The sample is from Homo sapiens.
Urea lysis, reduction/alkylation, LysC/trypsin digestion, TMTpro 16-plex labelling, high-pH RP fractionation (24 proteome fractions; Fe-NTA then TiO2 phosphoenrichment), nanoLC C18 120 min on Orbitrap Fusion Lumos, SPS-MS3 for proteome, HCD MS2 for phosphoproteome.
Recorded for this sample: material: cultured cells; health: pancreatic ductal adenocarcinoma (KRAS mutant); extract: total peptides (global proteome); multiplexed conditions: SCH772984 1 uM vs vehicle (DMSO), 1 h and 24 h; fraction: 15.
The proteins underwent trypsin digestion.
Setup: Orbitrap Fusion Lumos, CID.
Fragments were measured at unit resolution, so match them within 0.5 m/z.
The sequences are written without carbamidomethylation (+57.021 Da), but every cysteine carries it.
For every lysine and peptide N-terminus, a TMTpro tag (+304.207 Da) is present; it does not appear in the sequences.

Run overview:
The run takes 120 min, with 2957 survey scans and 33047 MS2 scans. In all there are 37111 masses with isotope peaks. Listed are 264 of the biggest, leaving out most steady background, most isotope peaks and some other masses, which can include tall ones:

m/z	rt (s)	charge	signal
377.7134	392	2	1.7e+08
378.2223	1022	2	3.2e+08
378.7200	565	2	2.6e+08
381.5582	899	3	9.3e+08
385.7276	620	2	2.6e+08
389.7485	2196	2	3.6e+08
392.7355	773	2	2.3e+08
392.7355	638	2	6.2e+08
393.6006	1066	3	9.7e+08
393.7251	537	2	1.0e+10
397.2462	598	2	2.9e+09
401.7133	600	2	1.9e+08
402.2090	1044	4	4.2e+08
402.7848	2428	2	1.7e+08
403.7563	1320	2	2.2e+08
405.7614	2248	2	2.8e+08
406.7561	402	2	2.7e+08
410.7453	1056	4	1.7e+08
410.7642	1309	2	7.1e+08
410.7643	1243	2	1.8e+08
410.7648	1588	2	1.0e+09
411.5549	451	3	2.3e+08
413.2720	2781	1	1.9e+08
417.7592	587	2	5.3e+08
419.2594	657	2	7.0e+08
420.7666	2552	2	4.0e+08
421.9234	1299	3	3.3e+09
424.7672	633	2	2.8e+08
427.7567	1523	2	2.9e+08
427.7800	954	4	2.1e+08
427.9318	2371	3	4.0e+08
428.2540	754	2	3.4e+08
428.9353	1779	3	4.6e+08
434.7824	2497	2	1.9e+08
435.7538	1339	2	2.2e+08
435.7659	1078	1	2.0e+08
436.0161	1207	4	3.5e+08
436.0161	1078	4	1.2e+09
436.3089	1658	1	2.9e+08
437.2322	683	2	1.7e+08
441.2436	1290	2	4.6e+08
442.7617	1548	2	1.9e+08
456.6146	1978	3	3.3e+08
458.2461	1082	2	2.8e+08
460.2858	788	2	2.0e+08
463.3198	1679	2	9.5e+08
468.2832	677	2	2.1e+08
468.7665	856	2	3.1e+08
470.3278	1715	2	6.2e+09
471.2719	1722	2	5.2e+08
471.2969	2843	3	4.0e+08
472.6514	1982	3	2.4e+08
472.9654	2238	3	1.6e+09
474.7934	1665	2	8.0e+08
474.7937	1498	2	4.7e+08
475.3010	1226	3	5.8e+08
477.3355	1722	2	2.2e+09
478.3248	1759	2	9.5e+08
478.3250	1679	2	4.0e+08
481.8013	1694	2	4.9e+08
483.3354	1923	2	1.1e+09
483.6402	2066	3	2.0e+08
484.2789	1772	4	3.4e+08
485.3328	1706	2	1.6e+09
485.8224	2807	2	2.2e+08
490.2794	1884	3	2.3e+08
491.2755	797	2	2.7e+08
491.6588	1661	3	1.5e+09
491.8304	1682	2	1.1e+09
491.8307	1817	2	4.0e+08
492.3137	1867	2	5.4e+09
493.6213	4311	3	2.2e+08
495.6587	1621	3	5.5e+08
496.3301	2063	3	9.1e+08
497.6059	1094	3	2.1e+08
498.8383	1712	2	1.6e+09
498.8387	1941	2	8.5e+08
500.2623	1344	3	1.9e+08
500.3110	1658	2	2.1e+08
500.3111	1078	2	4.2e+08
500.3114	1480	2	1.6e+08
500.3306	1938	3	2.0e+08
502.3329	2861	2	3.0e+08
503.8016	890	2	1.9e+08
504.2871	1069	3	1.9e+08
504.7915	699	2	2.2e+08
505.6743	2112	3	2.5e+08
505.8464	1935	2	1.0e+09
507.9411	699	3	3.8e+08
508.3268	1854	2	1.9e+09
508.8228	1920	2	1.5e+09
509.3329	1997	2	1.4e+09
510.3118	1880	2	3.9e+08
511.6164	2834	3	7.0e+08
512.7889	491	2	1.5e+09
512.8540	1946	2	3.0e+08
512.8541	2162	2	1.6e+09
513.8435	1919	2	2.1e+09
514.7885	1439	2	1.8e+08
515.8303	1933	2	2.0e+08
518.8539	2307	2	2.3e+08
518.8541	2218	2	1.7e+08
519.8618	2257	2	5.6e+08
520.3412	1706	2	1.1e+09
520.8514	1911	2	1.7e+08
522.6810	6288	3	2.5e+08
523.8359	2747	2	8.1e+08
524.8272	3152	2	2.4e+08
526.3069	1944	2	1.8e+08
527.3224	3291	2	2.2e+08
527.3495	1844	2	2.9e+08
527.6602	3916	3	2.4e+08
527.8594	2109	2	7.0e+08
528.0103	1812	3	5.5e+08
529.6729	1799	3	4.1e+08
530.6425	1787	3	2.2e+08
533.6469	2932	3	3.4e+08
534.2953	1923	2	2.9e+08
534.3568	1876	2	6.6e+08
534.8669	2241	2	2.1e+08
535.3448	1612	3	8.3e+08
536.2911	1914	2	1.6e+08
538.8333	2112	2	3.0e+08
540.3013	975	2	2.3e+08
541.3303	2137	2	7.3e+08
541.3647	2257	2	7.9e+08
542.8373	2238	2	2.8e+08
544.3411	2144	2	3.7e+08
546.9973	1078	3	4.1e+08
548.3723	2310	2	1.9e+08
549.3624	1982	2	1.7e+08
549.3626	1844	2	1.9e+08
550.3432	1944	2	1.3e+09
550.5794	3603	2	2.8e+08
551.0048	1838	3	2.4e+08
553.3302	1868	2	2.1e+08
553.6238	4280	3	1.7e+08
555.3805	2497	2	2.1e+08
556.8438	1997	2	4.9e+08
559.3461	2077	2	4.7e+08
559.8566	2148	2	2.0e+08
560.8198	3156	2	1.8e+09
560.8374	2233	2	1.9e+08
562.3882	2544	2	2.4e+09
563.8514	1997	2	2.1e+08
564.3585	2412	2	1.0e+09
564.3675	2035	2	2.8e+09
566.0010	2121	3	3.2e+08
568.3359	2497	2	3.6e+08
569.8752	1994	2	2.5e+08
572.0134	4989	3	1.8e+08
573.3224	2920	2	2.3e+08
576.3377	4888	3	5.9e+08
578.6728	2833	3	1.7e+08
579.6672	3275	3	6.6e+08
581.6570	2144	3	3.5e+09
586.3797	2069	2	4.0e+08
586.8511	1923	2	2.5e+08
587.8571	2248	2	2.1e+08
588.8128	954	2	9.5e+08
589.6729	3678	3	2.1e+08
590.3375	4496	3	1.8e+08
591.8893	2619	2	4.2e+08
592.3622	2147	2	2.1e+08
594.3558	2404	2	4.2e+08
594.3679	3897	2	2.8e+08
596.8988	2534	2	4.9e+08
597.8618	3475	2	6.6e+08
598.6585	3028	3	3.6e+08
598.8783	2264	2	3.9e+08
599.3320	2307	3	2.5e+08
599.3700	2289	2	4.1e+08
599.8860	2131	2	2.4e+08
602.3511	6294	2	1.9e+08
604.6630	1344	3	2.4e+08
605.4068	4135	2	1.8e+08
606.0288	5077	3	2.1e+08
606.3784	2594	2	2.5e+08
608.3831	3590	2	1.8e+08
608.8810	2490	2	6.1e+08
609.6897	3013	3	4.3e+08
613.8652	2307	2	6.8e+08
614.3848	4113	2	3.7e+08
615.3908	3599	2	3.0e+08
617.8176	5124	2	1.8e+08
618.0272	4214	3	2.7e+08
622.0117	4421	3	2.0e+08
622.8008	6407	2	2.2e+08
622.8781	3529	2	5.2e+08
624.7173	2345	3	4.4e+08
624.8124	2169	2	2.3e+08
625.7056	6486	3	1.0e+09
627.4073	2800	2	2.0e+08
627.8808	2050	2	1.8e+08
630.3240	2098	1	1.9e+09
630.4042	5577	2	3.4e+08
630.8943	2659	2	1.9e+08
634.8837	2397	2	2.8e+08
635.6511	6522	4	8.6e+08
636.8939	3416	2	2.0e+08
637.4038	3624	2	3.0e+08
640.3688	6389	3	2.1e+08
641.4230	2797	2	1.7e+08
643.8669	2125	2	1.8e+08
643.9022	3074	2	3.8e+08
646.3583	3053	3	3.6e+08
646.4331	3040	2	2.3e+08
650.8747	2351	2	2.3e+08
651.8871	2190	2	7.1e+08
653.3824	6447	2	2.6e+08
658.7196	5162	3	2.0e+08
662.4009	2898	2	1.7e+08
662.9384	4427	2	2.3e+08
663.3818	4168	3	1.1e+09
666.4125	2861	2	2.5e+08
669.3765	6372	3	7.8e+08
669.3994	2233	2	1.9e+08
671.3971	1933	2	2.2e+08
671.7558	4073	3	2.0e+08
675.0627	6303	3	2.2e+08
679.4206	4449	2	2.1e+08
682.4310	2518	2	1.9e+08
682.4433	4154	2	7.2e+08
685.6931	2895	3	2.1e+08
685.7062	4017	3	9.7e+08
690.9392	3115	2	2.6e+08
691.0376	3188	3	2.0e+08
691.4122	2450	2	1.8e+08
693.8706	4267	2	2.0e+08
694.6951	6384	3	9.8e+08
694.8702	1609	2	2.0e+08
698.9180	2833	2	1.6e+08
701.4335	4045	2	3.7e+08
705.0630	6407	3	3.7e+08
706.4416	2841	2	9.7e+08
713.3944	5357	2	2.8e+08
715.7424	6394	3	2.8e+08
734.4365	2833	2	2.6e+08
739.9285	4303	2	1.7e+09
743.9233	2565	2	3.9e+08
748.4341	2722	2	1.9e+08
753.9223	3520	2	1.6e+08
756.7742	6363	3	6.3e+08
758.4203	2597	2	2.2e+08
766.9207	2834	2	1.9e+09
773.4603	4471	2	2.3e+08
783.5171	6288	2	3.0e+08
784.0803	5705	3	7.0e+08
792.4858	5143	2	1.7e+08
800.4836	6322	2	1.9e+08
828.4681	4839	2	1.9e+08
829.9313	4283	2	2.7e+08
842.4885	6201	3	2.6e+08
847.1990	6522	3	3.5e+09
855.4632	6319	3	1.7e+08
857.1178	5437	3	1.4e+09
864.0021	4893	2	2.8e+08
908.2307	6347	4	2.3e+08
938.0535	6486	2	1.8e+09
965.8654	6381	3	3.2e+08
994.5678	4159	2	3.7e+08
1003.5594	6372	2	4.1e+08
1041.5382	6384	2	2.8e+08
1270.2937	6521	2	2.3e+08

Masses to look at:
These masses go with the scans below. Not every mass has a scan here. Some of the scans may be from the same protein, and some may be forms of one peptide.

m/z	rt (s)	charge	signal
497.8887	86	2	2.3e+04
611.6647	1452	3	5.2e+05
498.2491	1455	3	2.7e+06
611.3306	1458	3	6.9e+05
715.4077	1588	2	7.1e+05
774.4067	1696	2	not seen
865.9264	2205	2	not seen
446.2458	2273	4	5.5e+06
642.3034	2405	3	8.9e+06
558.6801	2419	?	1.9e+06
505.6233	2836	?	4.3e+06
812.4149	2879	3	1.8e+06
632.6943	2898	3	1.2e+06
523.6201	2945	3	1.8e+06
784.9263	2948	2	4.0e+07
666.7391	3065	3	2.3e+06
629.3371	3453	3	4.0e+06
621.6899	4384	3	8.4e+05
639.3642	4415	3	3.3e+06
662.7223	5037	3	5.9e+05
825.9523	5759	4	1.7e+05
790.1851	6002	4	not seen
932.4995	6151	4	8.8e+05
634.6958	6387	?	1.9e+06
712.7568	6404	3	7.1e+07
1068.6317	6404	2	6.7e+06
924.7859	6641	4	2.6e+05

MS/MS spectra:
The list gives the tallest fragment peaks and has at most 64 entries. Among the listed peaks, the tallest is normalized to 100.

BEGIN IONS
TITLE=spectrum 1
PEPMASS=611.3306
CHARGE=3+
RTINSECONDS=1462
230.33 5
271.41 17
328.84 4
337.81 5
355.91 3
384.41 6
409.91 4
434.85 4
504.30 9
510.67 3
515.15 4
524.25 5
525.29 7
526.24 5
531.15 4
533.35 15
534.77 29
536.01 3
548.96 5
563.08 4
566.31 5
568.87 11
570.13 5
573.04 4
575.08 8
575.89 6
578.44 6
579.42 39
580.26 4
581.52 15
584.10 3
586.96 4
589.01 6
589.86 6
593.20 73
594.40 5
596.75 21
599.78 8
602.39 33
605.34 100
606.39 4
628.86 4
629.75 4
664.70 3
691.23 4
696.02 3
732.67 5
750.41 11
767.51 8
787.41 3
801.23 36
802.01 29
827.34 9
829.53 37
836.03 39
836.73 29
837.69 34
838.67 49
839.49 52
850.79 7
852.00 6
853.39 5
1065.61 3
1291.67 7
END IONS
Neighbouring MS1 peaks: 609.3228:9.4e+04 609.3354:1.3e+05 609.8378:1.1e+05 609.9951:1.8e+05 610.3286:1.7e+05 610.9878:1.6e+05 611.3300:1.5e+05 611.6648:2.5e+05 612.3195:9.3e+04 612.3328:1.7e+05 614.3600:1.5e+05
Fragment annotation: y4(2+) at 271.41, y6 +PE at 767.51, y7(2+) +T at 434.85, y9(2+) +AQ at 534.77, b2 +QA at 504.30, b5 +CTA at 836.73, b7 +QT at 1065.61, b7(2+) at 533.35, b8(2+) +P at 581.52, b9 +E at 1291.67, b12(2+) +PLR at 829.53, y6-17 at 750.41, p-18(3+) at 605.34
Proposed peptide: QACTAQTPEPLRR
Probability: 98%
Protein: Ras GTPase-activating-like protein IQGAP3 (IQGAP3, Q86VI3)

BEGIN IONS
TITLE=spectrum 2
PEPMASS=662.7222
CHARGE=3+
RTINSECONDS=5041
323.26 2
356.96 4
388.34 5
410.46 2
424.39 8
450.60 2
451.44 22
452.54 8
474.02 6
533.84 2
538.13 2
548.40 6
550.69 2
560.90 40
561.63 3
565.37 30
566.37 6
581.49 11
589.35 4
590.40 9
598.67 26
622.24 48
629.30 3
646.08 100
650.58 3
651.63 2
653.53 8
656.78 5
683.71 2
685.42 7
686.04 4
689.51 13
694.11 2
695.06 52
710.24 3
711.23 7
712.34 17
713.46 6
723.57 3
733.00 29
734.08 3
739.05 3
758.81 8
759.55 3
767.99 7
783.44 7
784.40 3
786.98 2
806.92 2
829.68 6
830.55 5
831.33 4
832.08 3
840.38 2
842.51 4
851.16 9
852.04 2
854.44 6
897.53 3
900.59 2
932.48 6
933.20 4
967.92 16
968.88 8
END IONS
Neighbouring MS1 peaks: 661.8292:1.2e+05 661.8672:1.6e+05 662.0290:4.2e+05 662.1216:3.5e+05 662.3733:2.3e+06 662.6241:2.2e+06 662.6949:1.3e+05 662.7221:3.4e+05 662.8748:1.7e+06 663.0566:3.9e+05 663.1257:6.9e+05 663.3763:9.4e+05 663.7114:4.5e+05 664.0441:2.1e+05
Fragment annotation: y1 +K at 451.44, y2 +N at 565.37, b8(2+) at 590.40, b8-18(2+) at 581.49, a1 at 424.39, y2 M+1 at 566.37
Proposed peptide: FTQTNIGIIENK
Probability: 90%
Protein: Ribosomal protein S6 kinase delta-1 (RPS6KC1, Q96S38)

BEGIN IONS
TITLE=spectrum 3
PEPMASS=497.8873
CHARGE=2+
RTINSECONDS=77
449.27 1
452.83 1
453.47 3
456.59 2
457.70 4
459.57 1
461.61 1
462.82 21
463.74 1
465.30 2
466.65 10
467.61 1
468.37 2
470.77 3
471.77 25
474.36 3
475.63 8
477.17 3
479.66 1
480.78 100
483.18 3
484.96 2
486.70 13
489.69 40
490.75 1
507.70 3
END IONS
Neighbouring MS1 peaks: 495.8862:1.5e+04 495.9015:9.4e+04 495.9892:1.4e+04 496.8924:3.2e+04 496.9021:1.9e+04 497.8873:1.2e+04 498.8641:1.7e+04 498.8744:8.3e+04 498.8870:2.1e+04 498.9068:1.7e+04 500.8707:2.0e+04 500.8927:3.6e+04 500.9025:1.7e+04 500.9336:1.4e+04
Fragment annotation: none
Proposed peptide: unidentified

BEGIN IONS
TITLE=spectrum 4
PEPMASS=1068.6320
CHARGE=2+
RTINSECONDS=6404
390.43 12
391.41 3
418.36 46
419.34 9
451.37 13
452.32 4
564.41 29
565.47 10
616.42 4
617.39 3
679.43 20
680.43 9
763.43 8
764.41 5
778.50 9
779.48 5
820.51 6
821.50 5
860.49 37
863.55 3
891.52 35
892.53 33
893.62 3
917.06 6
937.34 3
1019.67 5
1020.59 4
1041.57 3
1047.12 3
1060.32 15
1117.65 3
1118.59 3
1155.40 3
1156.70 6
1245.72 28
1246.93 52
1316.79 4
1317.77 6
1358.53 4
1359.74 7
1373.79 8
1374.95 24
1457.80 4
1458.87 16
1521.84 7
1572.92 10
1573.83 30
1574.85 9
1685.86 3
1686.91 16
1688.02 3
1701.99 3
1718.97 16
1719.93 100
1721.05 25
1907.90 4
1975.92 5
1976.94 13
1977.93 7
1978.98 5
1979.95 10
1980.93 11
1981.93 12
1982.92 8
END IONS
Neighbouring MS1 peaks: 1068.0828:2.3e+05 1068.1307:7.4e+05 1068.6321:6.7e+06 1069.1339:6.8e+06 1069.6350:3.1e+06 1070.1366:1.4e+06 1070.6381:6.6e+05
Fragment annotation: y1 +K at 451.37, y2 +L at 564.41, y3 +D at 679.43, y4 +V at 778.50, y6 +QL at 1019.67, y9 +APE at 1316.79, y10 +G at 1373.79, y13 +PTF at 1718.97, b1 +L at 418.36, b3 +PT at 616.42, b4 +F at 763.43, b5 +G at 820.51, b8 +APE at 1117.65, b11 +QLV at 1457.80, b12 +D at 1572.92, b13 +L at 1685.86, y13-17 at 1701.99, a1 at 390.43, a6 at 863.55, b6 or y5 at 891.52, y8 or b9 at 1245.72, b1 M+1 at 419.34, y1 M+1 at 452.32, y2 M+1 at 565.47, y3 M+1 at 680.43, b4 M+1 at 764.41, y4 M+1 at 779.48, y6 M+1 at 1020.59
Proposed peptide: LPTFGAPEQLVDLK
Probability: 99%
Protein: E3 ubiquitin/ISG15 ligase TRIM25 (TRIM25, Q14258)

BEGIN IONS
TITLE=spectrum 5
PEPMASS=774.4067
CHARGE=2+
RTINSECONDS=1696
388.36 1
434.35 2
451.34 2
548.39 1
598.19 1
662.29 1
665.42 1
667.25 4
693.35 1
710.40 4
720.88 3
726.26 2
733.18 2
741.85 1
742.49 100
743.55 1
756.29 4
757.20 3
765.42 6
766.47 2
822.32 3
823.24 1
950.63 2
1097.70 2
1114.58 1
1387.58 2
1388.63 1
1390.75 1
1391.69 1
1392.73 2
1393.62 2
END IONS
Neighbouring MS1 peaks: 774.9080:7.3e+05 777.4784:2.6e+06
Fragment annotation: y1 +K at 451.34, y3 +QM(ox) at 726.26, b4 at 822.32, p-18(2+) at 765.42, b4 M+1 at 823.24
Proposed peptide: EQMEQM(ox)K
Probability: 90%
Protein: Protein FAM50A (FAM50A, Q14320)

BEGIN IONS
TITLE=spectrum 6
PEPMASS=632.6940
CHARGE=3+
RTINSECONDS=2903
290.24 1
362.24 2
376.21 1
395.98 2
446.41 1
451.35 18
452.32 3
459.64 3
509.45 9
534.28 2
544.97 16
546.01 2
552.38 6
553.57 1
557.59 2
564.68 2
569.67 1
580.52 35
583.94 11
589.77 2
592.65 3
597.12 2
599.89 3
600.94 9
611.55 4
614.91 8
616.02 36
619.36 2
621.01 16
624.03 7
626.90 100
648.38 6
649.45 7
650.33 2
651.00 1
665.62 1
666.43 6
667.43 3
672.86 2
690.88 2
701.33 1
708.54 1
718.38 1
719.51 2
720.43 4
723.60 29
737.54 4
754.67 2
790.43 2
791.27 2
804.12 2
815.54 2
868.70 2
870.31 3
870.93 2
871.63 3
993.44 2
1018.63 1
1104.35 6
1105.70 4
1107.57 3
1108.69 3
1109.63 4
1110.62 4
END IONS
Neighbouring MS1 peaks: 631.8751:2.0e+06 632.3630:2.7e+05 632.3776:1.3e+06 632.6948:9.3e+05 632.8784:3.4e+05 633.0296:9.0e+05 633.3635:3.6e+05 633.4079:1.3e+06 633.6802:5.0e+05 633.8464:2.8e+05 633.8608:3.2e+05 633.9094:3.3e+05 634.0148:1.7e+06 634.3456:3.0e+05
Fragment annotation: y1 +K at 451.35, y2 +T at 552.38, y3 +N at 666.43, y4 +A at 737.54, b9(2+) at 580.52, b10(2+) +A at 616.02, b12(2+) +NT at 723.60, y3-18 at 648.38, y3-17 at 649.45, y4-17 at 720.43, b7(2+) or y8-18(2+) at 509.45, b8(2+) or y9-18(2+) at 544.97, p-18(3+) at 626.90, y1 M+1 at 452.32, y2 M+1 at 553.57, y3-17 M+1 at 650.33
Proposed peptide: EEVQAGVAAANTK
Probability: 99%
Protein: Ras GTPase-activating-like protein IQGAP3 (IQGAP3, Q86VI3)

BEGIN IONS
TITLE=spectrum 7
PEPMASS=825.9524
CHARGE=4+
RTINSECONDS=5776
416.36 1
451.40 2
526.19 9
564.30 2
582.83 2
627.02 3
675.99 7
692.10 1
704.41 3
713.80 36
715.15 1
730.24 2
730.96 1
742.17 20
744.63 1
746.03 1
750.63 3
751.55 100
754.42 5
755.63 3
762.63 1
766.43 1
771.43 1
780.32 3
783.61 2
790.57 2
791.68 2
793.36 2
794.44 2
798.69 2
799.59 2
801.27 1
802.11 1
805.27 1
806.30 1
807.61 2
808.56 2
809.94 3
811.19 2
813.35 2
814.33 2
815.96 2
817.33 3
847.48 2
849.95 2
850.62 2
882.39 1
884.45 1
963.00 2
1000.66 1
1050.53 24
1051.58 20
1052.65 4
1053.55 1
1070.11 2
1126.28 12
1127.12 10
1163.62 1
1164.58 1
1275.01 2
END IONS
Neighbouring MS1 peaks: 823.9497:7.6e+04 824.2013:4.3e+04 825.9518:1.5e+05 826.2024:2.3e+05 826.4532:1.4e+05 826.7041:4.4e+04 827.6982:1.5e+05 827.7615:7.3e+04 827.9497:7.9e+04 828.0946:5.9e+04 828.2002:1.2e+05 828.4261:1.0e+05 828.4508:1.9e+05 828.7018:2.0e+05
Fragment annotation: y6 at 754.42, b13(3+) at 713.80, b4(2+) or y9(2+) at 526.19, y9 or b4 at 1050.53, b14(2+) or y19(2+) at 1126.28
Proposed peptide: KIEAAHCLACDM(ox)LIPAQPQLLQR
Probability: 99%
Protein: A-kinase anchor protein 8 (AKAP8, O43823)

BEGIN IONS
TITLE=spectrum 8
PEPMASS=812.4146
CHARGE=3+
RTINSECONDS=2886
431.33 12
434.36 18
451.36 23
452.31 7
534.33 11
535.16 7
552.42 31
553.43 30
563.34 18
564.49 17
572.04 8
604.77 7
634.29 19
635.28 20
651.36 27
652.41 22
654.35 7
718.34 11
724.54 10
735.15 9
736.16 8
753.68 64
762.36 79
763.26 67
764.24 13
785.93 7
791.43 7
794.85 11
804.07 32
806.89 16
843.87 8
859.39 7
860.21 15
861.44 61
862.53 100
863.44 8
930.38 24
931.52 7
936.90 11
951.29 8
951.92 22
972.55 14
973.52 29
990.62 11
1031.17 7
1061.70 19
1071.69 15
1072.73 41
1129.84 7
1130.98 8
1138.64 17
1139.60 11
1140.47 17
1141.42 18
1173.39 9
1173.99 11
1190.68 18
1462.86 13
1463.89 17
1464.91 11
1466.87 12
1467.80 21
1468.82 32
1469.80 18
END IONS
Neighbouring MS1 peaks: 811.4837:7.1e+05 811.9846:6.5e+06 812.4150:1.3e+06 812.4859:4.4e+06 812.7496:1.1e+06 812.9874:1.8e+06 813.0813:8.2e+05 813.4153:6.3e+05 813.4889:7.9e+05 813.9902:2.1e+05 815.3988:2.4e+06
Fragment annotation: y1 +K at 451.36, y3 +CL at 724.54, y4 +H at 861.44, y4(2+) at 431.33, y7(2+) +ACD at 604.77, y10(2+) +AQV at 753.68, y12(2+) +PN(deam) at 859.39, y14(2+) +PS at 951.92, b3 +ASA at 534.33, b5 +PS at 718.34, b7 +PN(deam) at 930.38, b15(2+) at 936.90, y1 M+1 at 452.31, b7 M+1 at 931.52
Proposed peptide: ASAPSPN(deam)AQVACDHCLK
Probability: 95%
Protein: E3 ubiquitin/ISG15 ligase TRIM25 (TRIM25, Q14258)

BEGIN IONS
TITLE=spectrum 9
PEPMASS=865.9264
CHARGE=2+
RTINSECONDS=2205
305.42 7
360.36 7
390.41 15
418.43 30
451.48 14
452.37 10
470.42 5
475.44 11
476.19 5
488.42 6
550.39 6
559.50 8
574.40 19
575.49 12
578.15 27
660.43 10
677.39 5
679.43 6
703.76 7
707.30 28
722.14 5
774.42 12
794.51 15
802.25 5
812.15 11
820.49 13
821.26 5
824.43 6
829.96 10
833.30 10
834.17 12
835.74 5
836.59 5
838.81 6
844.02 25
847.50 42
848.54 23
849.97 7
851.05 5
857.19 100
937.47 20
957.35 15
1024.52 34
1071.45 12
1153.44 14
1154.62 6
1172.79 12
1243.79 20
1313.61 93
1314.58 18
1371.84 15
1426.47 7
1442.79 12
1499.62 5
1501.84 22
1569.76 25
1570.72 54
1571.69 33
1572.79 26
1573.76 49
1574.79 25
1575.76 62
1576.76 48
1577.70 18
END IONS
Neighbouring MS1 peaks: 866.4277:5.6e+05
Fragment annotation: y4 at 360.36, y5 +Q at 488.42, y6 +A at 559.50, y7 +T at 660.43, y8 +N at 774.42, y9 +Y at 937.47, y10 +S at 1024.52, y11 +E at 1153.44, y12 +C at 1313.61, b1 +I at 418.43, b2 +C at 578.15, b3 +E at 707.30, b4 +S at 794.51, b5 +Y at 957.35, b6 +N at 1071.45, b7 +T at 1172.79, b8 +A at 1243.79, b9 +Q at 1371.84, b10 +A at 1442.79, b11 +G at 1499.62, y5-18 at 470.42, a1 at 390.41, a2 at 550.39, a3 at 679.43, p-18(2+) at 857.19, y12 M+1 at 1314.58
Proposed peptide: ICESYNTAQAGGR
Probability: 99%
Protein: RING finger and CHY zinc finger domain-containing protein 1 (RCHY1, Q96PM5)

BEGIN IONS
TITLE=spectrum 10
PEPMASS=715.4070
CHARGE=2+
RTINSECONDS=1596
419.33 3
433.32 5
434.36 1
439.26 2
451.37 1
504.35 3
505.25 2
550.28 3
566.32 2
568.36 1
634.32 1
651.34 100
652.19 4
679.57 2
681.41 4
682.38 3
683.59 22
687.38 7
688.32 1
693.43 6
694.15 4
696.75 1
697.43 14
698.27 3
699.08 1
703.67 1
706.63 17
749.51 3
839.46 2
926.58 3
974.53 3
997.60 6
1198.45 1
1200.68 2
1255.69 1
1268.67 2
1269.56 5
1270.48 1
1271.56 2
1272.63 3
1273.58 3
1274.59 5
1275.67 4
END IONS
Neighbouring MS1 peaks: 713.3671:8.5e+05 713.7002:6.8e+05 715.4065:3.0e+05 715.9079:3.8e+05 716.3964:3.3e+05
Fragment annotation: y6 at 681.41, y8 +GT at 839.46, y9 +S at 926.58, y10 +A at 997.60, b1 +Q at 433.32, b2 +A at 504.35, b5 +SGT at 749.51, b7 +PQ at 974.53, p-18(2+) at 706.63, b1 M+1 at 434.36
Proposed peptide: QASGTPQPALR
Probability: 90%
Protein: Pleckstrin homology-like domain family B member 2 (PHLDB2, Q86SQ0)

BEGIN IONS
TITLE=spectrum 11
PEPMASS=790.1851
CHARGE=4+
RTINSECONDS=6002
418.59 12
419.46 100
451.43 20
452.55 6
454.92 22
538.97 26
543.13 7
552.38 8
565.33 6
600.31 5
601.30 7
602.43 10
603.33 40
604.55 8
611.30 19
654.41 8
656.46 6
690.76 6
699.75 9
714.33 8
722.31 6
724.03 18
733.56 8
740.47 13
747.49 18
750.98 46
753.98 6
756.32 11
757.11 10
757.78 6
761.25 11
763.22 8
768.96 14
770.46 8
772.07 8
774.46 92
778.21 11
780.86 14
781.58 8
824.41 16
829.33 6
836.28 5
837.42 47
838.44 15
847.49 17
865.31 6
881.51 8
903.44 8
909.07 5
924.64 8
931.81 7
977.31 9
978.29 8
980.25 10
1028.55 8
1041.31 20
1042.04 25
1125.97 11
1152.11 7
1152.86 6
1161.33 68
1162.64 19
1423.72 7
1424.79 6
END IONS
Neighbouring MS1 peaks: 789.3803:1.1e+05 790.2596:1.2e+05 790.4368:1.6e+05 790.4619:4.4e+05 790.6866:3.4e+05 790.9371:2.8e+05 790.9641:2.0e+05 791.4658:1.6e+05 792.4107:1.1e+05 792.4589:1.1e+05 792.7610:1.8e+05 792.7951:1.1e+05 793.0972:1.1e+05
Fragment annotation: y1 +K at 451.43, y2 +C at 611.30, y3 +E at 740.47, y4 +P at 837.42, y4(2+) at 419.46, y5(2+) +A at 454.92, y7(2+) +PA at 538.97, y10(2+) +NQQ at 724.03, y11(2+) +L at 780.86, y12(2+) +S at 824.41, b3 +AQV at 603.33, b8 at 1028.55, b12(2+) at 699.75, b13(2+) +L at 756.32, b18(2+) at 1042.04, b20(2+) +PA at 1125.97, b21(2+) +A at 1161.33, y3-18 at 722.31, b13-18(2+) at 747.49, b15-18(2+) at 847.49, b21-18(2+) at 1152.11, y1 M+1 at 452.55, y4 M+1 at 838.44
Proposed peptide: AQVPGSSPGLLSLSLNQQPAAPECK
Probability: 99%
Protein: THO complex subunit 6 (THOC6, Q86W42)

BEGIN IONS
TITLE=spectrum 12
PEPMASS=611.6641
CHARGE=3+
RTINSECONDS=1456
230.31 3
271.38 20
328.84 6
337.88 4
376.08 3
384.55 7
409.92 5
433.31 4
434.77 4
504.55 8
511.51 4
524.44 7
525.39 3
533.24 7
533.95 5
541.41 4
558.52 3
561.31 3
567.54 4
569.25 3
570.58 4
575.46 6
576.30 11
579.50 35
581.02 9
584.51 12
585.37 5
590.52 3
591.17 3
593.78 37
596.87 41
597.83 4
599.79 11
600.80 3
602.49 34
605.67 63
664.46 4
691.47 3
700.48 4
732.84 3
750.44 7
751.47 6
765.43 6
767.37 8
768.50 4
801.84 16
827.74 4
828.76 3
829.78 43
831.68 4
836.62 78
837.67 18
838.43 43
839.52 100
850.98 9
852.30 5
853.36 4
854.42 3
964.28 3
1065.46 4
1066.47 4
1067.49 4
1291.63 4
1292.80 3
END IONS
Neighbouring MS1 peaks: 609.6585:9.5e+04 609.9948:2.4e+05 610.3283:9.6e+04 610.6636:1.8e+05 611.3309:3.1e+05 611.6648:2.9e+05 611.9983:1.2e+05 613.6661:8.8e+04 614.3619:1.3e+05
Fragment annotation: y4 at 541.41, y4(2+) at 271.38, y6 +PE at 767.37, y7(2+) +T at 434.77, y12(2+) at 700.48, b1 +Q at 433.31, b2 +A at 504.55, b3 +C at 664.46, b4 +T at 765.43, b5 +A at 836.62, b9 at 1291.63, b12(2+) +PLR at 829.78, y10-18(2+) or y10-17(2+) at 576.30, p-18(3+) at 605.67, y6 M+1 at 768.50, b5 M+1 at 837.67, b9 M+1 at 1292.80
Proposed peptide: QACTAQTPEPLRR isolated at M+1
Probability: 99%
Protein: Ras GTPase-activating-like protein IQGAP3 (IQGAP3, Q86VI3)

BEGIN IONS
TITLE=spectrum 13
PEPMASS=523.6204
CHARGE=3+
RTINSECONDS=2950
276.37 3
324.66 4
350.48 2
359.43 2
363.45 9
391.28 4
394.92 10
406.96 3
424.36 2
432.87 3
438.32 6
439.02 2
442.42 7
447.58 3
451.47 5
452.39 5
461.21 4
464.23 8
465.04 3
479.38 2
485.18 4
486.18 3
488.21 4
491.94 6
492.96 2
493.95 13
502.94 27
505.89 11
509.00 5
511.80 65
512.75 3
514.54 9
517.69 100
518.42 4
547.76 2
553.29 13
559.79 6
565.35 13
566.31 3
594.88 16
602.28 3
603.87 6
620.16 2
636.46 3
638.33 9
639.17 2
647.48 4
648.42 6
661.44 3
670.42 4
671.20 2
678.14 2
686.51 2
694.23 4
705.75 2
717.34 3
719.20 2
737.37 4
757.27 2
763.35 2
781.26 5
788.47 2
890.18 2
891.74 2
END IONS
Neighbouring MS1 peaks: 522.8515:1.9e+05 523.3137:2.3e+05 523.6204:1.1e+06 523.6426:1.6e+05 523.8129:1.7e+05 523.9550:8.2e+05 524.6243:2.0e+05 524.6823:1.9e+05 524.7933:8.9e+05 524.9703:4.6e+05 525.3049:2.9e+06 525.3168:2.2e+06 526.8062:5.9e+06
Fragment annotation: y3 +STR at 363.45, y4 +T at 464.23, y5 +T at 565.35, y6 +E at 694.23, y7 +S at 781.26, b4 at 717.34, b5 +A at 788.47, b5(2+) at 394.92, b7(2+) +SE at 502.94, b8(2+) +T at 553.29, b7-18(2+) at 493.95, b9-18(2+) at 594.88, b10-18(2+) at 638.33, p-18(3+) at 517.69, y4 M+1 at 465.04, y5 M+1 at 566.31
Proposed peptide: ALLDASETTSTR
Probability: 99%
Protein: E3 ubiquitin/ISG15 ligase TRIM25 (TRIM25, Q14258)

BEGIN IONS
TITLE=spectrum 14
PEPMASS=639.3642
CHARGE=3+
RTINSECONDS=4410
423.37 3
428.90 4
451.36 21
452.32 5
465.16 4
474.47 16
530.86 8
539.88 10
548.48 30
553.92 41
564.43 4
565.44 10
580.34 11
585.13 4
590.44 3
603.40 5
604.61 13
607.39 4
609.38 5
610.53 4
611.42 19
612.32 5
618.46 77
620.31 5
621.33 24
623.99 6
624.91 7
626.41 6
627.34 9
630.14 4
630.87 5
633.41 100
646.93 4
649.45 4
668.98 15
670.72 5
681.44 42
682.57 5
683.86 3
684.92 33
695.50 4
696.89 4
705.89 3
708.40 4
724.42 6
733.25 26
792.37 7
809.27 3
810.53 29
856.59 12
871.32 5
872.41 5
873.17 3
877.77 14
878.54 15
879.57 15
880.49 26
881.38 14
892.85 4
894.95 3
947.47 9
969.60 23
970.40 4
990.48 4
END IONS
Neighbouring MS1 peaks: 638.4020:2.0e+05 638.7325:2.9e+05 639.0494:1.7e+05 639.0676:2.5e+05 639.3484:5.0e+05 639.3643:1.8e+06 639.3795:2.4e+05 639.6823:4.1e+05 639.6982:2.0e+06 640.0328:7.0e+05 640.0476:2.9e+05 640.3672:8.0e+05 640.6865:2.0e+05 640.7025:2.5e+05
Fragment annotation: y1 +K at 451.36, y2 +E at 580.34, y3 +T at 681.44, y4 +E at 810.53, y5 +H at 947.47, y5(2+) at 474.47, y6(2+) +L at 530.86, b2 +FL at 565.44, b4 +YQ at 856.59, b5 +L at 969.60, b6(2+) +H at 553.92, b7(2+) +E at 618.46, b8(2+) +T at 668.98, y9(2+) or b9(2+) at 733.25, p-18(3+) at 633.41, y3 M+1 at 682.57
Proposed peptide: FLYQLHETEK
Probability: 99%
Protein: U5 small nuclear ribonucleoprotein 200 kDa helicase (SNRNP200, O75643)

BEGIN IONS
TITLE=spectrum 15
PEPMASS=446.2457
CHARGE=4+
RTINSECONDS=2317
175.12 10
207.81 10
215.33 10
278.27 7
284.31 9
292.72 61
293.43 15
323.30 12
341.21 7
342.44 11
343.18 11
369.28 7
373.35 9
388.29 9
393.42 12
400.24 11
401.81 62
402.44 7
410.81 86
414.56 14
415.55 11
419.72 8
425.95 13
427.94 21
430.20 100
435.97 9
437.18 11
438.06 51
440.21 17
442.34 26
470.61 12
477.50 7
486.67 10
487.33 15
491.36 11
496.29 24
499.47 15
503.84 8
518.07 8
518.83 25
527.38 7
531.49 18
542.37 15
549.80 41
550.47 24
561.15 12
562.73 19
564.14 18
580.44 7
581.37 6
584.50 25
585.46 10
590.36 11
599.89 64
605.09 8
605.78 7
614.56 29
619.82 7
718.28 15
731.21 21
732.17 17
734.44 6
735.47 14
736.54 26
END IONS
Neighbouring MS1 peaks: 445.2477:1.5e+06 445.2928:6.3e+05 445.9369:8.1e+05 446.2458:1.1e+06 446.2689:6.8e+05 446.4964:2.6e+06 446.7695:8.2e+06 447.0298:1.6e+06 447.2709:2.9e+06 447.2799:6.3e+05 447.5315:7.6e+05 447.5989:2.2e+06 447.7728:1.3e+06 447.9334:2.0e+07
Fragment annotation: y1 +R at 175.12, y3 +VV at 373.35, y4 +N at 487.33, y5 +P at 584.50, y5(2+) at 292.72, y7(2+) +EH at 425.95, y8(2+) +F at 499.47, y9(2+) +T at 549.80, y10(2+) +E at 614.56, b1 +H at 442.34, b4(2+) +LET at 393.42, b6(2+) +FE at 531.49, b7(2+) +H at 599.89, a2 at 527.38, y5 M+1 at 585.46
Proposed peptide: HLETFEHPNVVR
Probability: 99%
Protein: Cyclin-dependent kinase 6 (CDK6, Q00534)

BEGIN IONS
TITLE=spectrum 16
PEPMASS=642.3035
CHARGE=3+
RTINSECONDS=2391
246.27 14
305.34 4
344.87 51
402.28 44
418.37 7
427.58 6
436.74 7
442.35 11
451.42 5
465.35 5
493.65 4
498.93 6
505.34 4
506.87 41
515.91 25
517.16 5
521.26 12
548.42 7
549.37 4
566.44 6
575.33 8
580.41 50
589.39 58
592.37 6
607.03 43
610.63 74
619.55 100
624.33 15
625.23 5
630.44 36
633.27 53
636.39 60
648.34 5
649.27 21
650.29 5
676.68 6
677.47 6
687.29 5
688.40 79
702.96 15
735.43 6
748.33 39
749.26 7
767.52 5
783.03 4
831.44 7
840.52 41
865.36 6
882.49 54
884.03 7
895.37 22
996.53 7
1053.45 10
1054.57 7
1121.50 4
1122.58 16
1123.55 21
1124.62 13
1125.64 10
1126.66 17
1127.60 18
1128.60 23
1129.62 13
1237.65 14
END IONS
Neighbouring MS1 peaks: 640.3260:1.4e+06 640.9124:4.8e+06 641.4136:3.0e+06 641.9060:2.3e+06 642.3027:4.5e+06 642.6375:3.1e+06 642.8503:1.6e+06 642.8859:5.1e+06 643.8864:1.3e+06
Fragment annotation: y2 +AR at 246.27, y4 +CD at 521.26, y5 +Q at 649.27, y6 +V at 748.33, y7 +F at 895.37, y8 +T at 996.53, y8(2+) at 498.93, y9 +G at 1053.45, y11 +PS at 1237.65, y11(2+) at 619.55, y12(2+) +D at 676.68, b1 +H at 442.35, b3 +MD at 688.40, b3(2+) at 344.87, b5(2+) +PS at 436.74, b6(2+) +G at 465.35, b7(2+) +T at 515.91, b8(2+) +F at 589.39, b10(2+) +VQ at 702.96, b11(2+) +C at 783.03, b12(2+) +D at 840.52, y10-18 at 1122.58, y10-17 at 1123.55, b4-18 at 767.52, b7-18(2+) at 506.87, b8-18(2+) at 580.41, b12-18(2+) at 831.44, p-18(3+) at 636.39, y5 M+1 at 650.29, y6 M+1 at 749.26, y9 M+1 at 1054.57, y10-17 M+1 at 1124.62
Proposed peptide: HMDPSGTFVQCDAR
Probability: 99%
Protein: Proteasome subunit alpha type-5 (PSMA5, P28066)

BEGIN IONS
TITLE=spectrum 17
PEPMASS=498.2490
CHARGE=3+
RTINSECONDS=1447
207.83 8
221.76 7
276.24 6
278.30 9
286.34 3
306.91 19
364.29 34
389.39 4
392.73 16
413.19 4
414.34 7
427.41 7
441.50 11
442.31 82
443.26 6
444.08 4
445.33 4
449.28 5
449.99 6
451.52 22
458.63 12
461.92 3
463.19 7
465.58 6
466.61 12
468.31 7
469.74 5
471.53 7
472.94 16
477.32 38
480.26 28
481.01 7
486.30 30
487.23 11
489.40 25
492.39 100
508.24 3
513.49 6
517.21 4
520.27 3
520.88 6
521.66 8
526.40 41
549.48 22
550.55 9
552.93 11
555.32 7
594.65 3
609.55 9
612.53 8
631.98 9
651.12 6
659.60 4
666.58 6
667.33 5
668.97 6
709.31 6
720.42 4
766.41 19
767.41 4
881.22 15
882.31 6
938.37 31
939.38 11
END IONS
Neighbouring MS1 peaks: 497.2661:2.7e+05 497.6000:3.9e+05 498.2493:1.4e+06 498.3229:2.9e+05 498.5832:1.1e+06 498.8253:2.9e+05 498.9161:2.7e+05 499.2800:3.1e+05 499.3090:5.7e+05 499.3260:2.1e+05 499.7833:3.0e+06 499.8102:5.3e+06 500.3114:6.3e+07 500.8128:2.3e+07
Fragment annotation: y2 +TR at 276.24, y3 +L at 389.39, y4 +C at 549.48, y5 +C at 709.31, y6 +G at 766.41, y7 +D at 881.22, y7(2+) at 441.50, y8 +G at 938.37, y8(2+) at 469.74, y9(2+) +I at 526.40, b1 +H at 442.31, b2 +I at 555.32, b2(2+) at 278.30, b3 +G at 612.53, b3(2+) at 306.91, b4(2+) +D at 364.29, b5(2+) +G at 392.73, b6(2+) +C at 472.94, b7(2+) +C at 552.93, b8(2+) +L at 609.55, a1 at 414.34, p-18(3+) at 492.39, b1 M+1 at 443.26, y4 M+1 at 550.55, y6 M+1 at 767.41, y7 M+1 at 882.31, y8 M+1 at 939.38
Proposed peptide: HIGDGCCLTR
Probability: 99%
Protein: Thiol S-methyltransferase TMT1B (TMT1B, Q6UX53)

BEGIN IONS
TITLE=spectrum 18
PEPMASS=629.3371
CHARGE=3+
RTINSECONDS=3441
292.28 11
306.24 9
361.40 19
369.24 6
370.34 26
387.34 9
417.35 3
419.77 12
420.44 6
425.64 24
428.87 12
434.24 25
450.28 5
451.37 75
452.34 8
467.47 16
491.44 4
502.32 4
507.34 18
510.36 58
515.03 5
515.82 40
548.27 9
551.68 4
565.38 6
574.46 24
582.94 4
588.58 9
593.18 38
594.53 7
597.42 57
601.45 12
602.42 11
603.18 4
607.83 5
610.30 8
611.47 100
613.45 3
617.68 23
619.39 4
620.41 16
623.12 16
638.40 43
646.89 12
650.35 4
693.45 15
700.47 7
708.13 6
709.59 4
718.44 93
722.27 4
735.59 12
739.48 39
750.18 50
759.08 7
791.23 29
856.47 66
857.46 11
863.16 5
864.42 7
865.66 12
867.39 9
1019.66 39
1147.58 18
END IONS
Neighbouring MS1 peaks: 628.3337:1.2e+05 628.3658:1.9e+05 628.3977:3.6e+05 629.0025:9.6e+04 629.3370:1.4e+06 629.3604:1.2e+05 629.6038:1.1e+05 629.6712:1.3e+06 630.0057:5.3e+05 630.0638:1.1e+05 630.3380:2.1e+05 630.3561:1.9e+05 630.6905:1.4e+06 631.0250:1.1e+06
Fragment annotation: y1 +K at 451.37, y2 +C at 611.47, y2(2+) at 306.24, y3 +Q at 739.48, y3(2+) at 370.34, y4 +Q at 867.39, y4(2+) at 434.24, y5(2+) +Y at 515.82, y6(2+) +Y at 597.42, b4 at 693.45, b5 +Y at 856.47, b5(2+) at 428.87, b6 +Y at 1019.66, b6(2+) at 510.36, b7 +Q at 1147.58, b8(2+) +Q at 638.40, b9(2+) +C at 718.44, b5-18(2+) at 419.77, b7-18(2+) at 565.38, b9-18(2+) at 709.59, b7(2+) or b3-18 at 574.46, y1 M+1 at 452.34, b5 M+1 at 857.46
Proposed peptide: SLSTYYQQCK
Probability: 99%
Protein: Mitogen-activated protein kinase kinase kinase 7 (MAP3K7, O43318)

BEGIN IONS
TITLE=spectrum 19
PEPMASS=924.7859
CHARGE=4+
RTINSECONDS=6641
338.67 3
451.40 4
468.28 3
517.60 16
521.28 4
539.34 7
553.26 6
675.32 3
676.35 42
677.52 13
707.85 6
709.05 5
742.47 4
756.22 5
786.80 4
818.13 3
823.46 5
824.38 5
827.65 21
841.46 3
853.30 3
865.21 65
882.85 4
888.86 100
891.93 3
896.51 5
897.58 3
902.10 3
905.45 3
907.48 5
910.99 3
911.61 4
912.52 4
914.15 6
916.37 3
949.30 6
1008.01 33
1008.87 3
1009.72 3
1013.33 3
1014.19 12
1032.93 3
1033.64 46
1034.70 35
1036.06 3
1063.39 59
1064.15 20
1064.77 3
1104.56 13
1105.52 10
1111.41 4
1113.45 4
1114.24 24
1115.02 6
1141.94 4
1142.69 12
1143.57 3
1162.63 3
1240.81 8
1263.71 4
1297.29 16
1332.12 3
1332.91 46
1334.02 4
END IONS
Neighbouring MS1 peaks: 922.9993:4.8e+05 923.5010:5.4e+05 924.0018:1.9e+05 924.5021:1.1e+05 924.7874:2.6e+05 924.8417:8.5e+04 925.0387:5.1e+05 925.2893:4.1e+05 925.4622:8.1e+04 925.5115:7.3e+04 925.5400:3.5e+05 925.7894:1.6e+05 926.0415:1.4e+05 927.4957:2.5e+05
Fragment annotation: y1 +K at 451.40, y3 +PQ at 676.35, y4 +F at 823.46, y6 +PL at 1033.64, y6(2+) at 517.60, y7 +A at 1104.56, b10 at 1240.81, b17(2+) at 1063.39, y3 M+1 at 677.52, y6 M+1 at 1034.70, y7 M+1 at 1105.52
Proposed peptide: SGGPVVVLVQLEREEEVTGPVIAPLFPQK
Probability: 90%
Protein: U5 small nuclear ribonucleoprotein 200 kDa helicase (SNRNP200, O75643)

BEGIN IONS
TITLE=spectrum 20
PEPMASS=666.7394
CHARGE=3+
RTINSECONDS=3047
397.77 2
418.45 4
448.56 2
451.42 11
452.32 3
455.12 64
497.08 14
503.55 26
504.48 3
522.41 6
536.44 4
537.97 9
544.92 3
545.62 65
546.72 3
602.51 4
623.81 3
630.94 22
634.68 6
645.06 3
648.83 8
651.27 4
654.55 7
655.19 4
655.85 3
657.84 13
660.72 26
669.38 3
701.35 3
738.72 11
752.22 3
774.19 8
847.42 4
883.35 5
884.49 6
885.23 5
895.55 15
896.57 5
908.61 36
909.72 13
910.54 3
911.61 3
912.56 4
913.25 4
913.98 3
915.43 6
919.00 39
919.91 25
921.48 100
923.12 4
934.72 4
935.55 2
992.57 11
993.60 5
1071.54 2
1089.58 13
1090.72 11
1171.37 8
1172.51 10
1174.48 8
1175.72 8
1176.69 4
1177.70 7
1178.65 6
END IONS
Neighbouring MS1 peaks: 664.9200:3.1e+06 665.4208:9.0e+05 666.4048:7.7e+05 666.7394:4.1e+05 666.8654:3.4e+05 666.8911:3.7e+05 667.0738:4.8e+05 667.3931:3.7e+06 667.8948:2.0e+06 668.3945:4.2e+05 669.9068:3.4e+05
Fragment annotation: y1 +K at 451.42, y2 +A at 522.41, y3 +F at 669.38, y5 +PE at 895.55, y6 +P at 992.57, y6(2+) at 497.08, y7 +P at 1089.58, y7(2+) at 545.62, y8(2+) +N at 602.51, b2(2+) +GK at 397.77, b3 +N at 908.61, b3(2+) at 455.12, b4(2+) +P at 503.55, b8(2+) at 738.72, b9(2+) +A at 774.19, p-18(3+) at 660.72, y1 M+1 at 452.32, y5 M+1 at 896.57, b3 M+1 at 909.72, y6 M+1 at 993.60, y7 M+1 at 1090.72
Proposed peptide: GKNPPPEFAK isolated at M+1
Probability: 85%
Competing matches: anything else, probability 15%
Protein: Importin subunit alpha-7 (KPNA6, O60684)

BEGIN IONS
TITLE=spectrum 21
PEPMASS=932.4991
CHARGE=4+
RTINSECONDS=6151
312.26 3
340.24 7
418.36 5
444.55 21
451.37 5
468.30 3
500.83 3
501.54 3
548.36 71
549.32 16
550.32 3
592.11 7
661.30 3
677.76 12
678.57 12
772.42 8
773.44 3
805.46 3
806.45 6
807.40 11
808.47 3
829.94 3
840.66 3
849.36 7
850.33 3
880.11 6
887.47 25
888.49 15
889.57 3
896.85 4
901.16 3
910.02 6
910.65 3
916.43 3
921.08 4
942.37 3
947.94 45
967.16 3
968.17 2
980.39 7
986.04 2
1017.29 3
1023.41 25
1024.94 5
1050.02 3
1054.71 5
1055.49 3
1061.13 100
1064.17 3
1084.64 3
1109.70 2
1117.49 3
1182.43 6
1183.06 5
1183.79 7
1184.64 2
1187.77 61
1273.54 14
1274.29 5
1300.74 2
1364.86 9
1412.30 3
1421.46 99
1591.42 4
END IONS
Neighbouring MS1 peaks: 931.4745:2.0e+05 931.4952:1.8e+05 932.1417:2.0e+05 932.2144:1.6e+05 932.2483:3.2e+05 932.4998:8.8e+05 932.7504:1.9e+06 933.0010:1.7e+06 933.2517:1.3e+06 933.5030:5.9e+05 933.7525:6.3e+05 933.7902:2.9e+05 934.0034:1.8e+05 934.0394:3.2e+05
Fragment annotation: y1 +K at 451.37, y2 +P at 548.36, y3 +L at 661.30, y5 +PE at 887.47, y5(2+) at 444.55, y6(2+) +L at 500.83, y11(2+) at 806.45, y12(2+) +M(ox) at 880.11, y14(2+) +SS at 967.16, y20(2+) at 1273.54, b1 +L at 418.36, b4 +PEQ at 772.42, b8 at 1182.43, y2 M+1 at 549.32, y5 M+1 at 888.49
Proposed peptide: LPEQPVDVPSEIADSSM(ox)TRPQELPELPK
Probability: 99%
Protein: Protein SON (SON, P18583)

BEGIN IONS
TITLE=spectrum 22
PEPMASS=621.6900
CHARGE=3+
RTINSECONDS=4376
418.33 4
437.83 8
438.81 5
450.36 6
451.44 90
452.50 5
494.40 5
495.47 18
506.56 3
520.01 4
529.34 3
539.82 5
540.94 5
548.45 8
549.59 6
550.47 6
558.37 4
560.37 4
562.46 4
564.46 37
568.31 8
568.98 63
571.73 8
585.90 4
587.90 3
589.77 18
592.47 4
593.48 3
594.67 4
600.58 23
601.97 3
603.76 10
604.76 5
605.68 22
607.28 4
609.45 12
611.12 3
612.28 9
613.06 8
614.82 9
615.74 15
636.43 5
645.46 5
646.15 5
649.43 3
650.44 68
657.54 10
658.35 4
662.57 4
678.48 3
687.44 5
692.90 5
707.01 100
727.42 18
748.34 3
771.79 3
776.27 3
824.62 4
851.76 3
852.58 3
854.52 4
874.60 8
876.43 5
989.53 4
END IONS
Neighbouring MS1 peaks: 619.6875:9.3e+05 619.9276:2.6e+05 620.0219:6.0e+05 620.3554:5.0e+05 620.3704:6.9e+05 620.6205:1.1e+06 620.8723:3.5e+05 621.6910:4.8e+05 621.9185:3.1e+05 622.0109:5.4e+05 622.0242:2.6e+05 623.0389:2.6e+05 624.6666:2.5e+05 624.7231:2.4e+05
Fragment annotation: y1 +K at 451.44, y2 +I at 564.46, y3 +Y at 727.42, y4 +M(ox) at 874.60, b5 at 748.34, b6 +Q at 876.43, b7 +L at 989.53, b7(2+) at 495.47, b8(2+) +M(ox) at 568.98, b9(2+) +Y at 650.44, b10(2+) +I at 707.01, p-18(3+) at 615.74, y1 M+1 at 452.50
Proposed peptide: SAGVEQLM(ox)YIK
Probability: 90%
Protein: Protein FAM50A (FAM50A, Q14320)

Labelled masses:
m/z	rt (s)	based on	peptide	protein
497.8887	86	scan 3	unlabelled	-
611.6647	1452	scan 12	QACTAQTPEPLRR isolated at M+1	IQGAP3
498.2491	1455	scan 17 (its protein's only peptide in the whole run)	HIGDGCCLTR	TMT1B (rests on one peptide)
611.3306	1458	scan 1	QACTAQTPEPLRR	IQGAP3
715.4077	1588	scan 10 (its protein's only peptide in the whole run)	QASGTPQPALR	PHLDB2 (rests on one peptide)
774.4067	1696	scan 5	EQMEQM(ox)K	FAM50A
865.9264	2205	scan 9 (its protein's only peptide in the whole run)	ICESYNTAQAGGR	RCHY1 (rests on one peptide)
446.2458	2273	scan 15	HLETFEHPNVVR	CDK6
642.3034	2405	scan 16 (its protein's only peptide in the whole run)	HMDPSGTFVQCDAR	PSMA5 (rests on one peptide)
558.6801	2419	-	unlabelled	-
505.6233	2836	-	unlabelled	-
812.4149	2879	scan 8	ASAPSPN(deam)AQVACDHCLK	TRIM25
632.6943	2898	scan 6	EEVQAGVAAANTK	IQGAP3
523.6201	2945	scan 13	ALLDASETTSTR	TRIM25
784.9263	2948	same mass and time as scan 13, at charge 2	ALLDASETTSTR	TRIM25
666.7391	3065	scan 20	GKNPPPEFAK isolated at M+1	KPNA6
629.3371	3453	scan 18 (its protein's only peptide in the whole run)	SLSTYYQQCK	MAP3K7 (rests on one peptide)
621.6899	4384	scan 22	SAGVEQLM(ox)YIK	FAM50A
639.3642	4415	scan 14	FLYQLHETEK	SNRNP200
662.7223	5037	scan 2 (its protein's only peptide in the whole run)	FTQTNIGIIENK	RPS6KC1 (rests on one peptide)
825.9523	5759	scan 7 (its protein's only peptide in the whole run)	KIEAAHCLACDM(ox)LIPAQPQLLQR	AKAP8 (rests on one peptide)
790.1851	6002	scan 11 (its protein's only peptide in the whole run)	AQVPGSSPGLLSLSLNQQPAAPECK	THOC6 (rests on one peptide)
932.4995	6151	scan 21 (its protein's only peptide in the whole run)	LPEQPVDVPSEIADSSM(ox)TRPQELPELPK	SON (rests on one peptide)
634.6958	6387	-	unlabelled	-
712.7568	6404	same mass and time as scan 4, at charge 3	LPTFGAPEQLVDLK	TRIM25
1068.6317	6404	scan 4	LPTFGAPEQLVDLK	TRIM25
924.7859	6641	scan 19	SGGPVVVLVQLEREEEVTGPVIAPLFPQK	SNRNP200

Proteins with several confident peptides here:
- Scans 1, 6 and 12: 2 peptides of Ras GTPase-activating-like protein IQGAP3 (IQGAP3, Q86VI3). These scans cover residues 358-370 and 1409-1421 of its 1631 residues.
- Scans 4, 8 and 13: 3 peptides of E3 ubiquitin/ISG15 ligase TRIM25 (TRIM25, Q14258). These scans cover residues 96-112, 250-261 and 403-416 of its 630 residues.
- Scans 5 and 22: 2 peptides of Protein FAM50A (FAM50A, Q14320). These scans cover residues 26-32 and 243-253 of its 339 residues.
- Scans 14 and 19: 2 peptides of U5 small nuclear ribonucleoprotein 200 kDa helicase (SNRNP200, O75643). These scans cover residues 359-368 and 2031-2059 of its 2136 residues.